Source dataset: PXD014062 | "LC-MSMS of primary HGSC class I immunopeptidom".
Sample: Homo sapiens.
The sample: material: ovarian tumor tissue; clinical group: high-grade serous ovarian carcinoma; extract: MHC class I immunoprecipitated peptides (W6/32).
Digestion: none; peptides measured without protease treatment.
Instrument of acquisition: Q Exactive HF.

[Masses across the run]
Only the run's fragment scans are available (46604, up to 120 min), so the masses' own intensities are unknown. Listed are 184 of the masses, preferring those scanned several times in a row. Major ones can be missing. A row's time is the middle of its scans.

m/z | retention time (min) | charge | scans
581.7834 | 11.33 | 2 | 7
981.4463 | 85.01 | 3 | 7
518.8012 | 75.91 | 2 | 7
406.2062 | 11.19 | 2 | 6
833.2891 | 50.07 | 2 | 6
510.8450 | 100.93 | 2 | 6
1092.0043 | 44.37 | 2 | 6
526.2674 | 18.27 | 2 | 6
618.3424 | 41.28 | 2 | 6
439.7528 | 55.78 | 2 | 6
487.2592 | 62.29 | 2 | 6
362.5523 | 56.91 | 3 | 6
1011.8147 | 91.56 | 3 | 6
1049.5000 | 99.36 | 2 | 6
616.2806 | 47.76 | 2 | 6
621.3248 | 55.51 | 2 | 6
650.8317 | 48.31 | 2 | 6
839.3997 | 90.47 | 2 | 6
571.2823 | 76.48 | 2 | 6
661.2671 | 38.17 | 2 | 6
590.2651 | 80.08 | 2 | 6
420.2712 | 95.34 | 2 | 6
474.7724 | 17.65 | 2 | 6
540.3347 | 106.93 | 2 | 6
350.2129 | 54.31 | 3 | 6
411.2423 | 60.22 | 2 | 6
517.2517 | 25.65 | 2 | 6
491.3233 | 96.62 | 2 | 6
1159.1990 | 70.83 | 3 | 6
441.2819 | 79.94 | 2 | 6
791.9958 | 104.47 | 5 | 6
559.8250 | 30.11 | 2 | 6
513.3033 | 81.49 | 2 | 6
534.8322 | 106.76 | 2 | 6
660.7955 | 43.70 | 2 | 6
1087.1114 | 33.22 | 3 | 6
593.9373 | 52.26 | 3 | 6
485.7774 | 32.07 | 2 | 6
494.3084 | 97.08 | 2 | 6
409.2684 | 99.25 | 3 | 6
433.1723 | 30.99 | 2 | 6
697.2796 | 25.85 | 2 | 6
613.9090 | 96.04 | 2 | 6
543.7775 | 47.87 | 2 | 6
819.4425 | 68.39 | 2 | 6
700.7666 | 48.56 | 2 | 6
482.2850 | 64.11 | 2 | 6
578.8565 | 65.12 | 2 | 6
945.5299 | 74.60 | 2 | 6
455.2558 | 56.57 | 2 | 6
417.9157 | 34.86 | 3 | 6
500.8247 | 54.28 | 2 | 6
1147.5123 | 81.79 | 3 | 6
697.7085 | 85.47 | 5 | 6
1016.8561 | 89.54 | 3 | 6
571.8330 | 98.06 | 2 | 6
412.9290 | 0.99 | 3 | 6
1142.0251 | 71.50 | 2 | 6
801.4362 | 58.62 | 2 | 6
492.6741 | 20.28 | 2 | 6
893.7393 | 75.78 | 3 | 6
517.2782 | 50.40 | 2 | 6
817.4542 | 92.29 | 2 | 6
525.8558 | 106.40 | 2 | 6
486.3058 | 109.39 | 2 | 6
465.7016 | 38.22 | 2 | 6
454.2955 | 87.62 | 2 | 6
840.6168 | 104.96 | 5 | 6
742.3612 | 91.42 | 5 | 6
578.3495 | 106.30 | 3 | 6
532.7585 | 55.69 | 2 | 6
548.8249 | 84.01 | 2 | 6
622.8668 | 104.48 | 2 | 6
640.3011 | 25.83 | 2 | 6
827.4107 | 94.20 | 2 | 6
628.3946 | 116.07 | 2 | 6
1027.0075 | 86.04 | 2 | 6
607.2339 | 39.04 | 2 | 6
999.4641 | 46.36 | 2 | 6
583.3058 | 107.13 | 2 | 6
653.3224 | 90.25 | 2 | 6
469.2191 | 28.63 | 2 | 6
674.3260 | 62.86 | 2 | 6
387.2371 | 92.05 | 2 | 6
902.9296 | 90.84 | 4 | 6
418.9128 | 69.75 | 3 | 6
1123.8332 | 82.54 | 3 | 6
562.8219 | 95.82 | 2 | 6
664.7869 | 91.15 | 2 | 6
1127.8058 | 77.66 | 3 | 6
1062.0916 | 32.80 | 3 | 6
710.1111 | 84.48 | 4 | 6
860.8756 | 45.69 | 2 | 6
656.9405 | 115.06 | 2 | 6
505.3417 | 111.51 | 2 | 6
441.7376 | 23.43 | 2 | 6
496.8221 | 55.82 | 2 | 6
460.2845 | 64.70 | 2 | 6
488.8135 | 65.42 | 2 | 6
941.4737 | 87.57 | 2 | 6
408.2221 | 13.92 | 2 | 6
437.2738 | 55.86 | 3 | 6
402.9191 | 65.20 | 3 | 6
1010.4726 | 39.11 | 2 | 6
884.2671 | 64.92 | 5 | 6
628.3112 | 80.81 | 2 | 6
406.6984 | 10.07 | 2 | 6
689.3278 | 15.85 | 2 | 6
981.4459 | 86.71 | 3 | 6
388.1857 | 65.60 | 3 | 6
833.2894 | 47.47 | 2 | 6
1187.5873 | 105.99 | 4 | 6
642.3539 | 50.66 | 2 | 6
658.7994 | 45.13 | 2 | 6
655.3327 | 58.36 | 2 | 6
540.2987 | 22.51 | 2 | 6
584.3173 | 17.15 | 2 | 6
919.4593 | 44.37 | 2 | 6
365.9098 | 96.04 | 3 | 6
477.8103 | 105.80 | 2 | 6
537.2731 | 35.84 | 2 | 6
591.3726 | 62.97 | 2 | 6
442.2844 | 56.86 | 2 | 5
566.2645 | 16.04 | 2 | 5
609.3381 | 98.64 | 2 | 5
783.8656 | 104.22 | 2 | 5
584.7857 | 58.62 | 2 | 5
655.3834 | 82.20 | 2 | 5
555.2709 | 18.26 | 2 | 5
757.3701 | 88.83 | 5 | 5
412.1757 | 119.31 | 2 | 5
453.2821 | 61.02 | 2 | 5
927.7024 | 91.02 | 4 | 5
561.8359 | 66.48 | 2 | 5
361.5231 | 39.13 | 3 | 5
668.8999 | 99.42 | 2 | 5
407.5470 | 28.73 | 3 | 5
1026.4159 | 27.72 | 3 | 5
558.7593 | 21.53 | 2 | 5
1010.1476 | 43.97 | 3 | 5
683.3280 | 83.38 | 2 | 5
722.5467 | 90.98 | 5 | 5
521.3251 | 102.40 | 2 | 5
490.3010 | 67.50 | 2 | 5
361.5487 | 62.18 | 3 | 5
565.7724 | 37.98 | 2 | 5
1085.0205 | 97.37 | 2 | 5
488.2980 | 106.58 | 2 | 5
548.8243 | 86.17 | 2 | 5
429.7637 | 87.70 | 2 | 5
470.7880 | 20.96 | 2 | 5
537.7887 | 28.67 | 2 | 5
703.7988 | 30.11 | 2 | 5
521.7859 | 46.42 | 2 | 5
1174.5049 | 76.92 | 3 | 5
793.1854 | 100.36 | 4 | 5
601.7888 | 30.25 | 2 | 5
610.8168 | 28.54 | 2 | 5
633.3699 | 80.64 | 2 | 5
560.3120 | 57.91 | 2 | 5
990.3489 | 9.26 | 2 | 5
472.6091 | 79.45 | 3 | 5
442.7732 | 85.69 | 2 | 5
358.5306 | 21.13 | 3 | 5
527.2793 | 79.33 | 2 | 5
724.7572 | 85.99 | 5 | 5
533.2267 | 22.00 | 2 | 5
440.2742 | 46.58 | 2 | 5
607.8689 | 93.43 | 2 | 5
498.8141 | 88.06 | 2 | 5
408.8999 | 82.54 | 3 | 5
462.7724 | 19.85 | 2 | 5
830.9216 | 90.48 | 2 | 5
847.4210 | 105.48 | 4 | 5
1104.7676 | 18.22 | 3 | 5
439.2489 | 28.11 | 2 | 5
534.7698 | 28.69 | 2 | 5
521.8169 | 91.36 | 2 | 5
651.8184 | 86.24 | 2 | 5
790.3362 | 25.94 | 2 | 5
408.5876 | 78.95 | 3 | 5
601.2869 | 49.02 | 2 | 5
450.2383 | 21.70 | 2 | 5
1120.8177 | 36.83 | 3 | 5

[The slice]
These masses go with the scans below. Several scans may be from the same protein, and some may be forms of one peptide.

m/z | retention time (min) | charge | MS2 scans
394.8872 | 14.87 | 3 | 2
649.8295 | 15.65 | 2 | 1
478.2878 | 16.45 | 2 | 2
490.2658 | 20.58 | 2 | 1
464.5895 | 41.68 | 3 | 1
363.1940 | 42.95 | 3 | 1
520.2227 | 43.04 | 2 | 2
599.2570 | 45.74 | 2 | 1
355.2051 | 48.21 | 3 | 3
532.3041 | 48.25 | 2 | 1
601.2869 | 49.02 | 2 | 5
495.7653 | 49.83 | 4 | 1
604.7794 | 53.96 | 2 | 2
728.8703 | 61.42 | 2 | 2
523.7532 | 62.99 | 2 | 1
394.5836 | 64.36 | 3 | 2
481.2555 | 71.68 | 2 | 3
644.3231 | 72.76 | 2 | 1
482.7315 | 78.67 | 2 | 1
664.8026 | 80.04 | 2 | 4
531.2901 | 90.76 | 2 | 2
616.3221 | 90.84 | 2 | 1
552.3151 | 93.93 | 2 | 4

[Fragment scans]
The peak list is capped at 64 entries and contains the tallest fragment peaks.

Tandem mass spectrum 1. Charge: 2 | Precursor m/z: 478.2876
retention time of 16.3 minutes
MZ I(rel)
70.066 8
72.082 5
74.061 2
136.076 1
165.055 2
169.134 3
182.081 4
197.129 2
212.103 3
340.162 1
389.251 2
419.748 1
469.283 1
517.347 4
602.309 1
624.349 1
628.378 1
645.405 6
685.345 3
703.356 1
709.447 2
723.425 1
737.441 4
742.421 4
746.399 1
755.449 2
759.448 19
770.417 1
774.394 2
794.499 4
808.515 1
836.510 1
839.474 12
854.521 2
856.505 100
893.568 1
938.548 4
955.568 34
Peptide call: VPNQKRLT
Reliability: 99%
Protein: Long-chain-fatty-acid--CoA ligase 4 (ACSL4, O60488)
Matched peaks: 389.251 (y3); 517.347 (y4); 645.405 (y5); 759.448 (y6); 856.505 (y7); 197.129 (b2); 723.425 (b6); 836.510 (b7); 628.378 (y5-NH3); 742.421 (y6-NH3); 839.474 (y7-NH3); 419.748 (y7-H2O++); 169.134 (a2); 808.515 (a7); 469.283 (parent-H2O++); 955.568 (parent); 212.103 (int PN); 340.162 (int PNQ); 737.441 (int PNQKRL); 70.066 (imm P); 72.082 (imm V); 74.061 (imm T)

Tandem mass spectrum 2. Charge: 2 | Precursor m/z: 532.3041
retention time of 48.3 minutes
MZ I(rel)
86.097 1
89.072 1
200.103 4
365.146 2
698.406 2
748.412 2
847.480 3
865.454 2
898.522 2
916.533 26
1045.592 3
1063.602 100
Peptide call: AQVSRRISF
Reliability: 90%
Protein: 6-pyruvoyl tetrahydrobiopterin synthase (PTS, Q03393)
Matched peaks: 200.103 (b2); 698.406 (b6); 898.522 (b8); 748.412 (y6-NH3); 847.480 (y7-NH3); 1063.602 (parent); 86.097 (imm L/I)

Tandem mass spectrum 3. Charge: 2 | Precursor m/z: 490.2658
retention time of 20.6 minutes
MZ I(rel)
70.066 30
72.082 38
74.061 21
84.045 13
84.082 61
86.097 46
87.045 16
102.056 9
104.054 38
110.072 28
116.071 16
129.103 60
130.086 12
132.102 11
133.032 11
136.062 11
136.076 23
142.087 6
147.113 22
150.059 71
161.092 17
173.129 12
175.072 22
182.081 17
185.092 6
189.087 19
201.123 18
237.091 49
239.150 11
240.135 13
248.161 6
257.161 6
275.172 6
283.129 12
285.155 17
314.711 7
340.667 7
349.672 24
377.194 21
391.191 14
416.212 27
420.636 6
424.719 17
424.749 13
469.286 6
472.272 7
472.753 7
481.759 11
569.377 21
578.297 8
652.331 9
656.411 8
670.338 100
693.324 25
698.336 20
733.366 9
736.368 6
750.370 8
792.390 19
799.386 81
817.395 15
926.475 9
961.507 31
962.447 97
Peptide call: KQKAISSSM
Reliability: 99%
Protein: Protein Tob1 (TOB1, P50616)
Matched peaks: 150.059 (y1); 237.091 (y2); 257.161 (b2); 569.377 (b5); 656.411 (b6); 239.150 (b2-H2O); 240.135 (b2-NH3); 84.045 (imm Q-NH3); 84.082 (imm K-NH3); 86.097 (imm L/I); 104.054 (imm M)

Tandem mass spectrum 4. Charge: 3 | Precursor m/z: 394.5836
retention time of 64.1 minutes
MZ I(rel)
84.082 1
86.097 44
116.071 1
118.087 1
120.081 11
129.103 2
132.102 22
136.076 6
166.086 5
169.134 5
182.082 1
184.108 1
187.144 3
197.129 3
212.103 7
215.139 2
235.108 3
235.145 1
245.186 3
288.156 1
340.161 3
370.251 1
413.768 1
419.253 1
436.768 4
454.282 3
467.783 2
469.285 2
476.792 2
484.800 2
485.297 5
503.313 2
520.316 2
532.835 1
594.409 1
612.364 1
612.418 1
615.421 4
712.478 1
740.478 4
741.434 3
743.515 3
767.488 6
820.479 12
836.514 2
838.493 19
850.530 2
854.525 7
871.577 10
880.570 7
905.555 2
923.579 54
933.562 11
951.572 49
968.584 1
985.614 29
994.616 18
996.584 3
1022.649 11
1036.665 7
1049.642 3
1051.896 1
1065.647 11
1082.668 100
Against scan 1, the neutral mass is about 226.17 Da heavier. Shared peaks include scan 1's b2 and b7. Shifted by that mass: scan 1's y3 to 615.421 (y5 here), y4 to 743.515 (y6 here), y5 to 871.577 (y7 here), y6 to 985.614 (y8 here), y7 to 1082.668 (y9 here).
Peptide call: VPNQKRLTLL
Reliability: 99%
Protein: Long-chain-fatty-acid--CoA ligase 4 (ACSL4, O60488)
Matched peaks: 132.102 (y1); 245.186 (y2); 615.421 (y5); 743.515 (y6); 871.577 (y7); 985.614 (y8); 1082.668 (y9); 197.129 (b2); 836.514 (b7); 469.285 (b8++); 968.584 (y8-NH3); 484.800 (y8-NH3++); 1065.647 (y9-NH3); 532.835 (y9-H2O++); 169.134 (a2); 184.108 (int PN-CO); 187.144 (int LT-CO); 212.103 (int PN); 215.139 (int LT); 340.161 (int PNQ); 84.082 (imm K-NH3); 86.097 (imm L/I)

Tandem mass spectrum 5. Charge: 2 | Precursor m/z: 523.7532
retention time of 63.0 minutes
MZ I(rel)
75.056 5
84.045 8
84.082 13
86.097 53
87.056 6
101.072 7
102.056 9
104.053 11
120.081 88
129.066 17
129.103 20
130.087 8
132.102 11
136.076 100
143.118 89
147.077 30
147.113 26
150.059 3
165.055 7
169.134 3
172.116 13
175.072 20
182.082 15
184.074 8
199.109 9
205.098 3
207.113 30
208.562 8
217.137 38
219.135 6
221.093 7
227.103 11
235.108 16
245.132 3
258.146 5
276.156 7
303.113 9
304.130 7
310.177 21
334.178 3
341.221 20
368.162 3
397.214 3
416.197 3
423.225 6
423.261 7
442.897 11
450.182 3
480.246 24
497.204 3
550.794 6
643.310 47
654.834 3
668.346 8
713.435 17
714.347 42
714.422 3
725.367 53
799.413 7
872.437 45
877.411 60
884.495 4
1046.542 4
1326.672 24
Peptide call: SSFGNMIYK
Reliability: 99%
Protein: Pantothenate kinase 3 (PANK3, Q9H999)
Matched peaks: 147.113 (y1); 310.177 (y2); 423.261 (y3); 668.346 (y5); 725.367 (y6); 872.437 (y7); 175.072 (b2); 129.103 (y1-H2O); 130.087 (y1-NH3); 304.130 (b3-H2O); 147.077 (a2); 205.098 (int FG); 207.113 (int SF-CO); 217.137 (int MI-CO); 235.108 (int SF); 245.132 (int MI); 303.113 (int GNM); 416.197 (int GNMI); 450.182 (int FGNM); 84.082 (imm K-NH3); 86.097 (imm L/I); 87.056 (imm N); 104.053 (imm M); 120.081 (imm F); 136.076 (imm Y)

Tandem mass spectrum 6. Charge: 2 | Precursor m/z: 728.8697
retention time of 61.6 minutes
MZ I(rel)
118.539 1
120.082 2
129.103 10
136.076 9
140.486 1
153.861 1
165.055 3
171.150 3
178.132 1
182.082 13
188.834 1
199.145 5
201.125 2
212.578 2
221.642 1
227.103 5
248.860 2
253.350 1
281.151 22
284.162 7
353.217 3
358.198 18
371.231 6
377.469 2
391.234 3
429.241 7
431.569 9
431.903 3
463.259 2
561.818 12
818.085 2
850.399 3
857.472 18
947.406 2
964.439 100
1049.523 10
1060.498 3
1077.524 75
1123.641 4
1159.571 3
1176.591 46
Peptide call: KVYETDNNIVVY
Reliability: 99%
Protein: 6-pyruvoyl tetrahydrobiopterin synthase (PTS, Q03393)
Matched peaks: 182.082 (y1); 281.151 (y2); 391.234 (b3); 850.399 (b7); 964.439 (b8); 1077.524 (b9); 1176.591 (b10); 947.406 (b8-NH3); 1060.498 (b9-NH3); 1159.571 (b10-NH3); 1049.523 (a9); 171.150 (int VV-CO); 199.145 (int VV); 136.076 (imm Y)

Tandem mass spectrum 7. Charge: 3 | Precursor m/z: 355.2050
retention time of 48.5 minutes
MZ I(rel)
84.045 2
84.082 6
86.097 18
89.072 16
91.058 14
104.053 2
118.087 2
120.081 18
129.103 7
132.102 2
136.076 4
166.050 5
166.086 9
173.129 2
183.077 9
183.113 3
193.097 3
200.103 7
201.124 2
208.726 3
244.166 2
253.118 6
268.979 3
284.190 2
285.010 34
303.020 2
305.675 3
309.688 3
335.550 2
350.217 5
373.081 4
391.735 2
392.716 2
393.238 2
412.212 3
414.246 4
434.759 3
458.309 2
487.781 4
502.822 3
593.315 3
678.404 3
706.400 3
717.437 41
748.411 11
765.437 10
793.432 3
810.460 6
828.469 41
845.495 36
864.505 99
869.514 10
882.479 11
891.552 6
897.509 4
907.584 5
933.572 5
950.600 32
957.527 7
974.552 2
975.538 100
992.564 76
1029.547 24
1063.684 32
Peptide call: AQVSRRISF
Reliability: 99%
Protein: 6-pyruvoyl tetrahydrobiopterin synthase (PTS, Q03393)
Matched peaks: 166.086 (y1); 253.118 (y2); 678.404 (y5); 765.437 (y6); 864.505 (y7); 992.564 (y8); 200.103 (b2); 748.411 (y6-NH3); 974.552 (y8-H2O); 975.538 (y8-NH3); 487.781 (y8-H2O++); 183.077 (b2-NH3); 173.129 (int IS-CO); 183.113 (int IS-H2O); 201.124 (int IS); 84.045 (imm Q-NH3); 86.097 (imm L/I); 120.081 (imm F)

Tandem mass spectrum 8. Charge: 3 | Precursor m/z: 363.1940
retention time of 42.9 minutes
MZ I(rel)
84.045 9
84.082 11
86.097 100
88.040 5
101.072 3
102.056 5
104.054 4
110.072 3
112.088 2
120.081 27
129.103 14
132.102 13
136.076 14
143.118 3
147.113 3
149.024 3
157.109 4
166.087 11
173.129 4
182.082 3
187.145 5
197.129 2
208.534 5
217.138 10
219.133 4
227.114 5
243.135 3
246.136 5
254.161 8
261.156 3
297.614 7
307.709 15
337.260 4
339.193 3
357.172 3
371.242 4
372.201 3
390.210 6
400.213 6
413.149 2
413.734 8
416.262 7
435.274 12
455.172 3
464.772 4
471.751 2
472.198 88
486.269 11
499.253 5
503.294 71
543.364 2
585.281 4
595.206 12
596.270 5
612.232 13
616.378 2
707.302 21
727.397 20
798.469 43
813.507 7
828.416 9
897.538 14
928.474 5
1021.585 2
Peptide call: RPCDISRQL
Reliability: 99%
Protein: Paired box protein Pax-8 (PAX8, Q06710) (or a close relative)
Matched peaks: 132.102 (y1); 416.262 (y3); 503.294 (y4); 616.378 (y5); 254.161 (b2); 357.172 (b3); 472.198 (b4); 585.281 (b5); 828.416 (b7); 243.135 (y2-NH3); 486.269 (y4-NH3); 455.172 (b4-NH3); 372.201 (int SRQ); 84.045 (imm Q-NH3); 86.097 (imm L/I); 88.040 (imm D); 101.072 (imm Q); 112.088 (imm R-NH3)

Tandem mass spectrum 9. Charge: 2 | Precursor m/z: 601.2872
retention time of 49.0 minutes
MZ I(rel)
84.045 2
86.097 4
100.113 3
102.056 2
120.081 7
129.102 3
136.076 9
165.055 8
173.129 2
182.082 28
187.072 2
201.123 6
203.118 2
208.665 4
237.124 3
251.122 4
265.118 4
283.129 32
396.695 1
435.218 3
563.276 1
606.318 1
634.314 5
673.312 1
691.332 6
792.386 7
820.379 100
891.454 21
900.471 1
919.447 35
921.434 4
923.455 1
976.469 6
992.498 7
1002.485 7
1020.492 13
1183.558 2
Peptide call: FMRQAGEVTY
Reliability: 99%
Protein: Serine/arginine-rich splicing factor 6 (SRSF6, Q13247)
Matched peaks: 182.082 (y1); 283.129 (y2); 923.455 (y8); 435.218 (b3); 563.276 (b4); 634.314 (b5); 691.332 (b6); 820.379 (b7); 919.447 (b8); 1020.492 (b9); 265.118 (y2-H2O); 1002.485 (b9-H2O); 251.122 (a2); 606.318 (a5); 792.386 (a7); 891.454 (a8); 992.498 (a9); 173.129 (int VT-CO); 187.072 (int GE); 201.123 (int VT); 84.045 (imm E-H2O); 102.056 (imm E); 120.081 (imm F); 136.076 (imm Y)

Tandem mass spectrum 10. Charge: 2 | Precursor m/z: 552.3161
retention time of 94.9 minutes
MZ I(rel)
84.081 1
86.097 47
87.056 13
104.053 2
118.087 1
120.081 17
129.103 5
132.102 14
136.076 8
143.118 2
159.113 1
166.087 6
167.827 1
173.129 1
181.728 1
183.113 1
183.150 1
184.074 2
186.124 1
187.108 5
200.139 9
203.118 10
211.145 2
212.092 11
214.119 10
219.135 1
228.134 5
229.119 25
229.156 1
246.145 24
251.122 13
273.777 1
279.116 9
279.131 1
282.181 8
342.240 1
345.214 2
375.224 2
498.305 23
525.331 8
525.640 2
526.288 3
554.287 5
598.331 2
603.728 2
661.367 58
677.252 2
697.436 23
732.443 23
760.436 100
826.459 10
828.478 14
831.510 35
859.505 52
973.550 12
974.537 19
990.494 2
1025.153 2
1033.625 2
Peptide call: FPVRFLDPL
Reliability: 45%
Competing matches: KALNAKMTNI - 20%; another sequence or form - 35%
Protein: Iron-sulfur cluster assembly factor IBA57, mitochondrial (IBA57, Q5T440), if the peptide is right
Matched peaks (top candidate): 132.102 (y1); 229.156 (y2); 859.505 (y7); 760.436 (b6); 211.145 (y2-H2O); 86.097 (imm L/I); 120.081 (imm F)

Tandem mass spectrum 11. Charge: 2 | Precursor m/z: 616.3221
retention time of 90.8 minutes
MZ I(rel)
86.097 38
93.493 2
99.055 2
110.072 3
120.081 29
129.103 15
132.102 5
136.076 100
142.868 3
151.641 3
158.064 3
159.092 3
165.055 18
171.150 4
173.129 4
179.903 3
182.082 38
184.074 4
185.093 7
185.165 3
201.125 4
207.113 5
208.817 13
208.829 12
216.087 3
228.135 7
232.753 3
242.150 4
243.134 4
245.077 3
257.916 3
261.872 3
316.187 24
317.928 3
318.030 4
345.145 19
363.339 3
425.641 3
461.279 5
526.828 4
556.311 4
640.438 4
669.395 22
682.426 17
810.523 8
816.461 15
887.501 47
Peptide call: KLADQIFAYY
Reliability: 99%
Protein: Cytoplasmic FMR1-interacting protein 1 (CYFIP1, Q7L576) (or a close relative)
Matched peaks: 182.082 (y1); 345.145 (y2); 556.311 (b5); 669.395 (b6); 816.461 (b7); 887.501 (b8); 242.150 (int QI); 86.097 (imm L/I); 120.081 (imm F); 136.076 (imm Y)

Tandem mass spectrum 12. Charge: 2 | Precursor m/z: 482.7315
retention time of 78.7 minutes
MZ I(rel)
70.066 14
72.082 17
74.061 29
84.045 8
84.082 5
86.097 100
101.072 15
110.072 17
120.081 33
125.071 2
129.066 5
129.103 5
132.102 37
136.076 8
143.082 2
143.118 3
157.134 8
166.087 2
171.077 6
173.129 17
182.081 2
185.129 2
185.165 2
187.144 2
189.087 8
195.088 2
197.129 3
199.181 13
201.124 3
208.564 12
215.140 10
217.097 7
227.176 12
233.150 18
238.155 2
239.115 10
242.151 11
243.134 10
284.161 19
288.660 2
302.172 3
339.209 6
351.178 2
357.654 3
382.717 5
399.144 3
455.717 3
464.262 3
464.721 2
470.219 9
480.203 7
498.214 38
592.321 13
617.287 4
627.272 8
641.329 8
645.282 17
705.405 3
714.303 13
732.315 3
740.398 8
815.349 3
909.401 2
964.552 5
Peptide call: HTCGVFSTL
Reliability: 99%
Protein: Transmembrane protein 50B (TMEM50B, P56557)
Matched peaks: 132.102 (y1); 233.150 (y2); 239.115 (b2); 399.144 (b4); 498.214 (b5); 645.282 (b6); 732.315 (b7); 215.140 (y2-H2O); 302.172 (y3-H2O); 480.203 (b5-H2O); 627.272 (b6-H2O); 714.303 (b7-H2O); 357.654 (b7-H2O++); 815.349 (b8-H2O); 470.219 (a5); 617.287 (a6); 171.077 (int ST-H2O); 189.087 (int ST); 72.082 (imm V); 74.061 (imm T); 86.097 (imm L/I); 110.072 (imm H); 120.081 (imm F)

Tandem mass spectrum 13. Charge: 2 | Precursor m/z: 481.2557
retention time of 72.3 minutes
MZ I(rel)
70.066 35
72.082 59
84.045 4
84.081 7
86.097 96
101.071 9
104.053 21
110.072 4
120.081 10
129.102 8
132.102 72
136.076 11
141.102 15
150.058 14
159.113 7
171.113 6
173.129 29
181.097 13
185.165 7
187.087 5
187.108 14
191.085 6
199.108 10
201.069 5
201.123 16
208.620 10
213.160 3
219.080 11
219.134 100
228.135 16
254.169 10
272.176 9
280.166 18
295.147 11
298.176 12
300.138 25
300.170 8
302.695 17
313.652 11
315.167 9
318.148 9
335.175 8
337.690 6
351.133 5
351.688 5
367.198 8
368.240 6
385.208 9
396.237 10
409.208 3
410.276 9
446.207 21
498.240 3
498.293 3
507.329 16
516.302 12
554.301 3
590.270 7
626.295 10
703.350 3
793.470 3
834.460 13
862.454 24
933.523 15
Peptide call: MSVQPTVSL
Reliability: 99%
Protein: Nucleophosmin (NPM1, P06748)
Matched peaks: 132.102 (y1); 219.134 (y2); 516.302 (y5); 219.080 (b2); 318.148 (b3); 446.207 (b4); 201.123 (y2-H2O); 498.293 (y5-H2O); 201.069 (b2-H2O); 300.138 (b3-H2O); 626.295 (b6-H2O); 191.085 (a2); 159.113 (int SV-CO); 171.113 (int PT-CO); 181.097 (int PT-H2O); 187.108 (int SV); 199.108 (int PT); 228.135 (int VQ); 280.166 (int PTV-H2O); 298.176 (int PTV); 315.167 (int SVQ); 385.208 (int PTVS); 70.066 (imm P); 72.082 (imm V); 84.045 (imm Q-NH3); 86.097 (imm L/I); 101.071 (imm Q); 104.053 (imm M)

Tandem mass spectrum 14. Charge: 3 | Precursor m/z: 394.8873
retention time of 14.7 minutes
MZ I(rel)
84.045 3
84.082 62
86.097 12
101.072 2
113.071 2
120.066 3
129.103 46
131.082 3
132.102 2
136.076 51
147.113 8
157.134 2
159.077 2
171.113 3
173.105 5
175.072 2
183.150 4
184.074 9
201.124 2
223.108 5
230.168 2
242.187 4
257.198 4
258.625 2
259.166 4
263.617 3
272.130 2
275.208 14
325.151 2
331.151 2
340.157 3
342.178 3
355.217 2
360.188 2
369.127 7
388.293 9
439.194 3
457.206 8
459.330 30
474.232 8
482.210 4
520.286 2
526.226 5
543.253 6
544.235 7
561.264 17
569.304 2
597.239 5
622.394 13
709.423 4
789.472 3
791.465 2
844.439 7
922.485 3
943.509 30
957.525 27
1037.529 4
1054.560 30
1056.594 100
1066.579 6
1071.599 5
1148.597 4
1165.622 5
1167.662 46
Peptide call: KGSSNSYAIKK
Reliability: 99%
Protein: Small ribosomal subunit protein uS7 (RPS5, P46782)
Matched peaks: 147.113 (y1); 275.208 (y2); 388.293 (y3); 459.330 (y4); 230.168 (y4++); 622.394 (y5); 709.423 (y6); 355.217 (y6++); 1054.560 (y10); 360.188 (b4); 474.232 (b5); 561.264 (b6); 129.103 (y1-H2O); 257.198 (y2-H2O); 1037.529 (y10-NH3); 342.178 (b4-H2O); 457.206 (b5-NH3); 543.253 (b6-H2O); 544.235 (b6-NH3); 272.130 (b6-H2O++); 84.082 (imm K-NH3); 86.097 (imm L/I); 136.076 (imm Y)

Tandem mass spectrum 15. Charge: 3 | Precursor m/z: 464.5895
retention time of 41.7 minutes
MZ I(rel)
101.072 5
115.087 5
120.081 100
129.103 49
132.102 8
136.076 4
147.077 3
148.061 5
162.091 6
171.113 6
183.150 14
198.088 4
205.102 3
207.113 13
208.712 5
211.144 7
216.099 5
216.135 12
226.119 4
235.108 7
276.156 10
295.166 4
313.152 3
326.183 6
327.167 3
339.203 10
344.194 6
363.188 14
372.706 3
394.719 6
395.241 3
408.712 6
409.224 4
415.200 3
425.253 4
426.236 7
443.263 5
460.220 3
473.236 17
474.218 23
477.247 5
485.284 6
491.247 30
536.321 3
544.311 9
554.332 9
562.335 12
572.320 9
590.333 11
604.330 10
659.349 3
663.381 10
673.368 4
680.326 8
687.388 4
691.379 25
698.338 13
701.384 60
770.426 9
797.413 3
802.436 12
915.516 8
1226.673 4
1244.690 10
Peptide call: FSNKITPIQSKE
Reliability: 99%
Protein: Adenylate kinase 4, mitochondrial (AK4, P27144)
Matched peaks: 148.061 (y1); 276.156 (y2); 363.188 (y3); 491.247 (y4); 604.330 (y5); 701.384 (y6); 802.436 (y7); 915.516 (y8); 235.108 (b2); 477.247 (b4); 590.333 (b5); 691.379 (b6); 394.719 (b7++); 473.236 (y4-H2O); 474.218 (y4-NH3); 460.220 (b4-NH3); 572.320 (b5-H2O); 673.368 (b6-H2O); 770.426 (b7-H2O); 207.113 (a2); 562.335 (a5); 663.381 (a6); 183.150 (int PI-CO); 198.088 (int QS-H2O); 211.144 (int PI); 216.099 (int QS); 216.135 (int SK); 326.183 (int QSK-H2O); 339.203 (int PIQ); 344.194 (int QSK); 426.236 (int PIQS); 443.263 (int SNKI); 554.332 (int PIQSK); 101.072 (imm Q); 120.081 (imm F)

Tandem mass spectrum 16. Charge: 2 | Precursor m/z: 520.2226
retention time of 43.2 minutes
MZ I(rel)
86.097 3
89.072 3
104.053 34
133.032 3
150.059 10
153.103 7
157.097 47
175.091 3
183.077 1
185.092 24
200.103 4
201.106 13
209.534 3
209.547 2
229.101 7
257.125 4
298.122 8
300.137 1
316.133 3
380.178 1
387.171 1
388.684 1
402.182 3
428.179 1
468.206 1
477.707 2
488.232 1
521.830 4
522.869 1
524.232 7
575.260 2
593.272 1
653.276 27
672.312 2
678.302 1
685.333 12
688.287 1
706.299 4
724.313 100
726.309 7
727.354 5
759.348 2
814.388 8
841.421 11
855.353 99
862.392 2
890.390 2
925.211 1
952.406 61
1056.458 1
Peptide call: SPMAERSMM
Reliability: 99%
Protein: Protein SON (SON, P18583)
Matched peaks: 150.059 (y1); 524.232 (y4); 653.276 (y5); 724.313 (y6); 855.353 (y7); 428.179 (y7++); 952.406 (y8); 185.092 (b2); 316.133 (b3); 387.171 (b4); 672.312 (b6); 759.348 (b7); 380.178 (b7++); 890.390 (b8); 706.299 (y6-H2O); 298.122 (b3-H2O); 157.097 (a2); 862.392 (a8); 201.106 (int PM-CO); 229.101 (int PM); 300.137 (int PMA); 488.232 (int MAER); 104.053 (imm M)

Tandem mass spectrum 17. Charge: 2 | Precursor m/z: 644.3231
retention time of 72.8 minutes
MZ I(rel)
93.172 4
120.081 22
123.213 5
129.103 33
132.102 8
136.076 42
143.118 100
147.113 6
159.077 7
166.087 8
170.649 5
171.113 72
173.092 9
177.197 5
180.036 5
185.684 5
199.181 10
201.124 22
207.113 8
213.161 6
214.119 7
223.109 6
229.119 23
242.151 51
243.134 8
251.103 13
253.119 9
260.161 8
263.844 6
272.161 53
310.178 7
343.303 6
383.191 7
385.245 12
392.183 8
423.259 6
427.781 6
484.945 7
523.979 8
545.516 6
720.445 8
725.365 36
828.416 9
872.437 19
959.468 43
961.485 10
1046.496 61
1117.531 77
Against scan 5, this peptide measures about 241.14 Da heavier. Recurring here: scan 5's y1, y2, y3, y6 and y7.
Peptide call: AVASSFGNMIYK
Reliability: 99%
Protein: Pantothenate kinase 3 (PANK3, Q9H999)
Matched peaks: 147.113 (y1); 310.178 (y2); 423.259 (y3); 725.365 (y6); 872.437 (y7); 959.468 (y8); 1046.496 (y9); 1117.531 (y10); 171.113 (b2); 242.151 (b3); 129.103 (y1-H2O); 143.118 (a2); 159.077 (int AS); 120.081 (imm F); 136.076 (imm Y)

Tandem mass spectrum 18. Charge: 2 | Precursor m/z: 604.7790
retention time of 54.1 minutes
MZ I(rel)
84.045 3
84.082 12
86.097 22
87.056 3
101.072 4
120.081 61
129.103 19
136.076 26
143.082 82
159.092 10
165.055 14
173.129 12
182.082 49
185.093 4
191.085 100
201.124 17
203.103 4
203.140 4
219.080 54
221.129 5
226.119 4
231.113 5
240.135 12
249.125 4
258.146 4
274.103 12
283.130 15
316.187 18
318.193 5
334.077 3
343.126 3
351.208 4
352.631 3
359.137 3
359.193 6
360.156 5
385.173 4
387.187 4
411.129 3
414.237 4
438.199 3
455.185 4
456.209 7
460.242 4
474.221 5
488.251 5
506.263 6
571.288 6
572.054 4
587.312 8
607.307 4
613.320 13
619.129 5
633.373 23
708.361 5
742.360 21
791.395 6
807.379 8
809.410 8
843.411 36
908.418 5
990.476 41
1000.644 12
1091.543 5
Peptide call: SMFTEKTTTY
Reliability: 99%
Protein: PHD finger protein 20-like protein 1 (PHF20L1, A8MW92)
Matched peaks: 182.082 (y1); 283.130 (y2); 613.320 (y5); 742.360 (y6); 843.411 (y7); 990.476 (y8); 219.080 (b2); 807.379 (b7-H2O); 908.418 (b8-H2O); 191.085 (a2); 185.093 (int TT-H2O); 203.103 (int TT); 221.129 (int FT-CO); 231.113 (int FT-H2O); 240.135 (int EK-H2O); 249.125 (int FT); 258.146 (int EK); 359.193 (int TEK); 460.242 (int TEKT); 506.263 (int FTEK); 84.045 (imm E-H2O); 84.082 (imm K-NH3); 120.081 (imm F); 136.076 (imm Y)

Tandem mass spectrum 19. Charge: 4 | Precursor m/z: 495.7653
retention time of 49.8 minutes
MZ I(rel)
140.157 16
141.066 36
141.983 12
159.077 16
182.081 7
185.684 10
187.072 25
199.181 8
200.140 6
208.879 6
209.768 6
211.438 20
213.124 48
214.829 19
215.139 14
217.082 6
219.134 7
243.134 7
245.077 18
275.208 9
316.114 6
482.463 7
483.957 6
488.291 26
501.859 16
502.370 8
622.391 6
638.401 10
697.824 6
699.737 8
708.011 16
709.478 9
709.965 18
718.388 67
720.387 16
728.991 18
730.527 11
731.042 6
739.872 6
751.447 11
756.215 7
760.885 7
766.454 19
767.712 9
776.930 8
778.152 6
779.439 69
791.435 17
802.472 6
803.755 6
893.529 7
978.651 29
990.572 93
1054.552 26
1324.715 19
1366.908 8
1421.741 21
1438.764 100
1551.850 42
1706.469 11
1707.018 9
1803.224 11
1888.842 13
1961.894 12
Against scan 14, the neutral mass is about 797.39 Da heavier. Shared peaks include that scan's y2, y5 and y10.
Peptide call: ADELINAAKGSSNSYAIKK
Reliability: 90%
Protein: Small ribosomal subunit protein uS7 (RPS5, P46782)
Matched peaks: 275.208 (y2); 622.391 (y5); 1054.552 (y10); 1324.715 (y13); 1438.764 (y14); 1551.850 (y15); 187.072 (b2); 316.114 (b3); 1421.741 (y14-NH3); 159.077 (a2)

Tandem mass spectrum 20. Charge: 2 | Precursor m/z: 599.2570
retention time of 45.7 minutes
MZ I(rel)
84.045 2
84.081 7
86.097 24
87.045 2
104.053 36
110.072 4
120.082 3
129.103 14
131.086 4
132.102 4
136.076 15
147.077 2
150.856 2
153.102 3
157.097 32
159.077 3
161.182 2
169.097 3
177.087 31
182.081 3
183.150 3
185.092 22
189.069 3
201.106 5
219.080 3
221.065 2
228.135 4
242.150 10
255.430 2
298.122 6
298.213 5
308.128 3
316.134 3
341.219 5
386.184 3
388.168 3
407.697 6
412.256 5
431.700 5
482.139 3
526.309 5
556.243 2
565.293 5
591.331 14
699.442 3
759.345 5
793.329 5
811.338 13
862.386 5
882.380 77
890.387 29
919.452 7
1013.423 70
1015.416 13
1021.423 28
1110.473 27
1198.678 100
Compared with scan 16, the neutral mass is about 158.07 Da heavier. The peaks in common include scan 16's b2, b3, b7 and b8. Moved by the same mass: scan 16's y1 to 308.128 (y3 here), y5 to 811.338 (y7 here), y6 to 882.380 (y8 here), y7 to 1013.423 (y9 here), y8 to 1110.473 (y10 here).
Peptide call: SPMAERSMMSA
Reliability: 99%
Protein: Protein SON (SON, P18583)
Matched peaks: 177.087 (y2); 308.128 (y3); 811.338 (y7); 882.380 (y8); 1013.423 (y9); 1110.473 (y10); 185.092 (b2); 316.134 (b3); 759.345 (b7); 890.387 (b8); 1021.423 (b9); 159.077 (y2-H2O); 793.329 (y7-H2O); 298.122 (b3-H2O); 157.097 (a2); 862.386 (a8); 219.080 (int SM); 84.045 (imm E-H2O); 104.053 (imm M)

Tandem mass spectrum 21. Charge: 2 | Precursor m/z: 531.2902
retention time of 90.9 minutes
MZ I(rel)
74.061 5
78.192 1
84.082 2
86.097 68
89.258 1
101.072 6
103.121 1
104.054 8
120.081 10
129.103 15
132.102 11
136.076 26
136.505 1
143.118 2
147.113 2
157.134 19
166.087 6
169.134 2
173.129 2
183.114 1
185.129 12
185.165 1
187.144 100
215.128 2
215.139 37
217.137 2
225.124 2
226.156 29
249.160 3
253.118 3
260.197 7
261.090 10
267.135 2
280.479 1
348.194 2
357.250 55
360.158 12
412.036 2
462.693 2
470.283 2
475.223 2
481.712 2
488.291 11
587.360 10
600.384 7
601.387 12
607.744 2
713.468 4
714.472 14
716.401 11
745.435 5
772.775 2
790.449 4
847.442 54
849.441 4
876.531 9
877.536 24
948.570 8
Peptide call: TLMEVMPKI
Reliability: 99%
Protein: Cytoplasmic FMR1-interacting protein 1 (CYFIP1, Q7L576)
Matched peaks: 132.102 (y1); 260.197 (y2); 357.250 (y3); 488.291 (y4); 587.360 (y5); 716.401 (y6); 847.442 (y7); 215.139 (b2); 475.223 (b4); 470.283 (y4-H2O); 74.061 (a1); 187.144 (a2); 226.156 (int PK); 261.090 (int ME); 360.158 (int MEV); 84.082 (imm K-NH3); 86.097 (imm L/I); 104.054 (imm M)
Probably co-isolated: LAYLQRIAL, charge 2, m/z 530.83; its peaks: 185.129 (b2); 348.194 (b3); 600.384 (y5); 713.468 (y6); 745.435 (b6); 876.531 (y7)

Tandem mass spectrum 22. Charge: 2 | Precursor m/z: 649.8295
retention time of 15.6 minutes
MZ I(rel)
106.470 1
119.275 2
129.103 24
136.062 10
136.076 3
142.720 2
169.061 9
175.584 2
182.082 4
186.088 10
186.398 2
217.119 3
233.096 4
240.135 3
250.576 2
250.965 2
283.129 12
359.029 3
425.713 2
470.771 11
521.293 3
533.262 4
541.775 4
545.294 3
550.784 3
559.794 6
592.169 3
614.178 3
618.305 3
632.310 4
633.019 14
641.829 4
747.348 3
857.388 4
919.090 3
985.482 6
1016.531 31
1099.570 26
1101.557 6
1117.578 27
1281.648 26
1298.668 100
Peptide call: GQKKKNSNMTY
Reliability: 99%
Protein: ETS-related transcription factor Elf-3 (ELF3, P78545)
Matched peaks: 182.082 (y1); 283.129 (y2); 857.388 (y7); 985.482 (y8); 186.088 (b2); 1016.531 (b9); 1117.578 (b10); 169.061 (b2-NH3); 1099.570 (b10-H2O); 550.784 (b10-NH3++); 136.076 (imm Y)

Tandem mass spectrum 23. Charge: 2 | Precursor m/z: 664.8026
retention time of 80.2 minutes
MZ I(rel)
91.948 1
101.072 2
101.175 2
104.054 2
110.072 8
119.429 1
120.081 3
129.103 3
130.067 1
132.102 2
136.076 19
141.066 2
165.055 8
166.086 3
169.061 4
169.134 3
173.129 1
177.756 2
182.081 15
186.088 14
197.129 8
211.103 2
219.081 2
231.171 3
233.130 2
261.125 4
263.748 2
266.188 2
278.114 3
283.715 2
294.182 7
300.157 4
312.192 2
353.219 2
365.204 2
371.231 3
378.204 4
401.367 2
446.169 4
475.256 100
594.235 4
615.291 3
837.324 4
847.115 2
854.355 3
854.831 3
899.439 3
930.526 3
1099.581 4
Peptide call: GQYNMPYPPVY
Reliability: 99%
Protein: Programmed cell death 6-interacting protein (PDCD6IP, Q8WUM4)
Matched peaks: 182.081 (y1); 378.204 (y3); 475.256 (y4); 186.088 (b2); 594.235 (b5); 854.355 (b7); 169.061 (b2-NH3); 446.169 (b4-NH3); 837.324 (b7-NH3); 169.134 (int PV-CO); 197.129 (int PV); 233.130 (int PY-CO); 261.125 (int PY); 278.114 (int YN); 294.182 (int PPV); 101.072 (imm Q); 104.054 (imm M); 136.076 (imm Y)

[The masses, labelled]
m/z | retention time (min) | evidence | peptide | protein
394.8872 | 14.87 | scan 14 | KGSSNSYAIKK | RPS5
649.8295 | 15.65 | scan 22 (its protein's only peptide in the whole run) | GQKKKNSNMTY | ELF3 (rests on one peptide)
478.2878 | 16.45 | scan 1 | VPNQKRLT | ACSL4
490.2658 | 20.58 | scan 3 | KQKAISSSM | TOB1
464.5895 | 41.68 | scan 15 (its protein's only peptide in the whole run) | FSNKITPIQSKE | AK4 (rests on one peptide)
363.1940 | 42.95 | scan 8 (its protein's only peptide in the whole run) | RPCDISRQL | PAX8 (or a close relative) (rests on one peptide)
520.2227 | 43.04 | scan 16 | SPMAERSMM | SON
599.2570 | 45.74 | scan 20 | SPMAERSMMSA | SON
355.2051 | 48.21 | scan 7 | AQVSRRISF | PTS
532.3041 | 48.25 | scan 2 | AQVSRRISF | PTS
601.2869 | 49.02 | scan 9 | FMRQAGEVTY | SRSF6
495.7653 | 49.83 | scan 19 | ADELINAAKGSSNSYAIKK | RPS5
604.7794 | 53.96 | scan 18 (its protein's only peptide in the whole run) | SMFTEKTTTY | PHF20L1 (rests on one peptide)
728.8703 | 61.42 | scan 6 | KVYETDNNIVVY | PTS
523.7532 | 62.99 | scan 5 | SSFGNMIYK | PANK3
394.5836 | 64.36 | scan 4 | VPNQKRLTLL | ACSL4
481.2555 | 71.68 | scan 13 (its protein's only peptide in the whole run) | MSVQPTVSL | NPM1 (rests on one peptide)
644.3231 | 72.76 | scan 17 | AVASSFGNMIYK | PANK3
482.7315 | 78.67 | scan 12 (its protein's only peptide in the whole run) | HTCGVFSTL | TMEM50B (rests on one peptide)
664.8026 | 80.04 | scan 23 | GQYNMPYPPVY | PDCD6IP
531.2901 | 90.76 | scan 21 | TLMEVMPKI | CYFIP1
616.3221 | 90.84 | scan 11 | KLADQIFAYY | CYFIP1 (or a close relative)
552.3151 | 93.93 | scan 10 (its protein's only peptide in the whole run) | FPVRFLDPL (only a guess) | IBA57, if the peptide is right (rests on one peptide)

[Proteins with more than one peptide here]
- Scans 1 and 4: 2 peptides of Long-chain-fatty-acid--CoA ligase 4 (ACSL4, O60488). These scans cover residues 617-626 of its 711 residues.
- Scans 2, 6 and 7: 2 peptides of 6-pyruvoyl tetrahydrobiopterin synthase (PTS, Q03393). These scans cover residues 12-20 and 131-142 of its 145 residues.
- Scans 5 and 17: 2 peptides of Pantothenate kinase 3 (PANK3, Q9H999). These scans cover residues 267-278 of its 370 residues.
- Scans 11 and 21: 2 peptides of Cytoplasmic FMR1-interacting protein 1 (CYFIP1, Q7L576). These scans cover residues 705-714 and 951-959 of its 1253 residues. 1 of the peptides could also come from a close relative.
- Scans 14 and 19: 2 peptides of Small ribosomal subunit protein uS7 (RPS5, P46782). These scans cover residues 174-192 of its 204 residues.
- Scans 16 and 20: 2 peptides of Protein SON (SON, P18583). These scans cover residues 1026-1036 of its 2426 residues.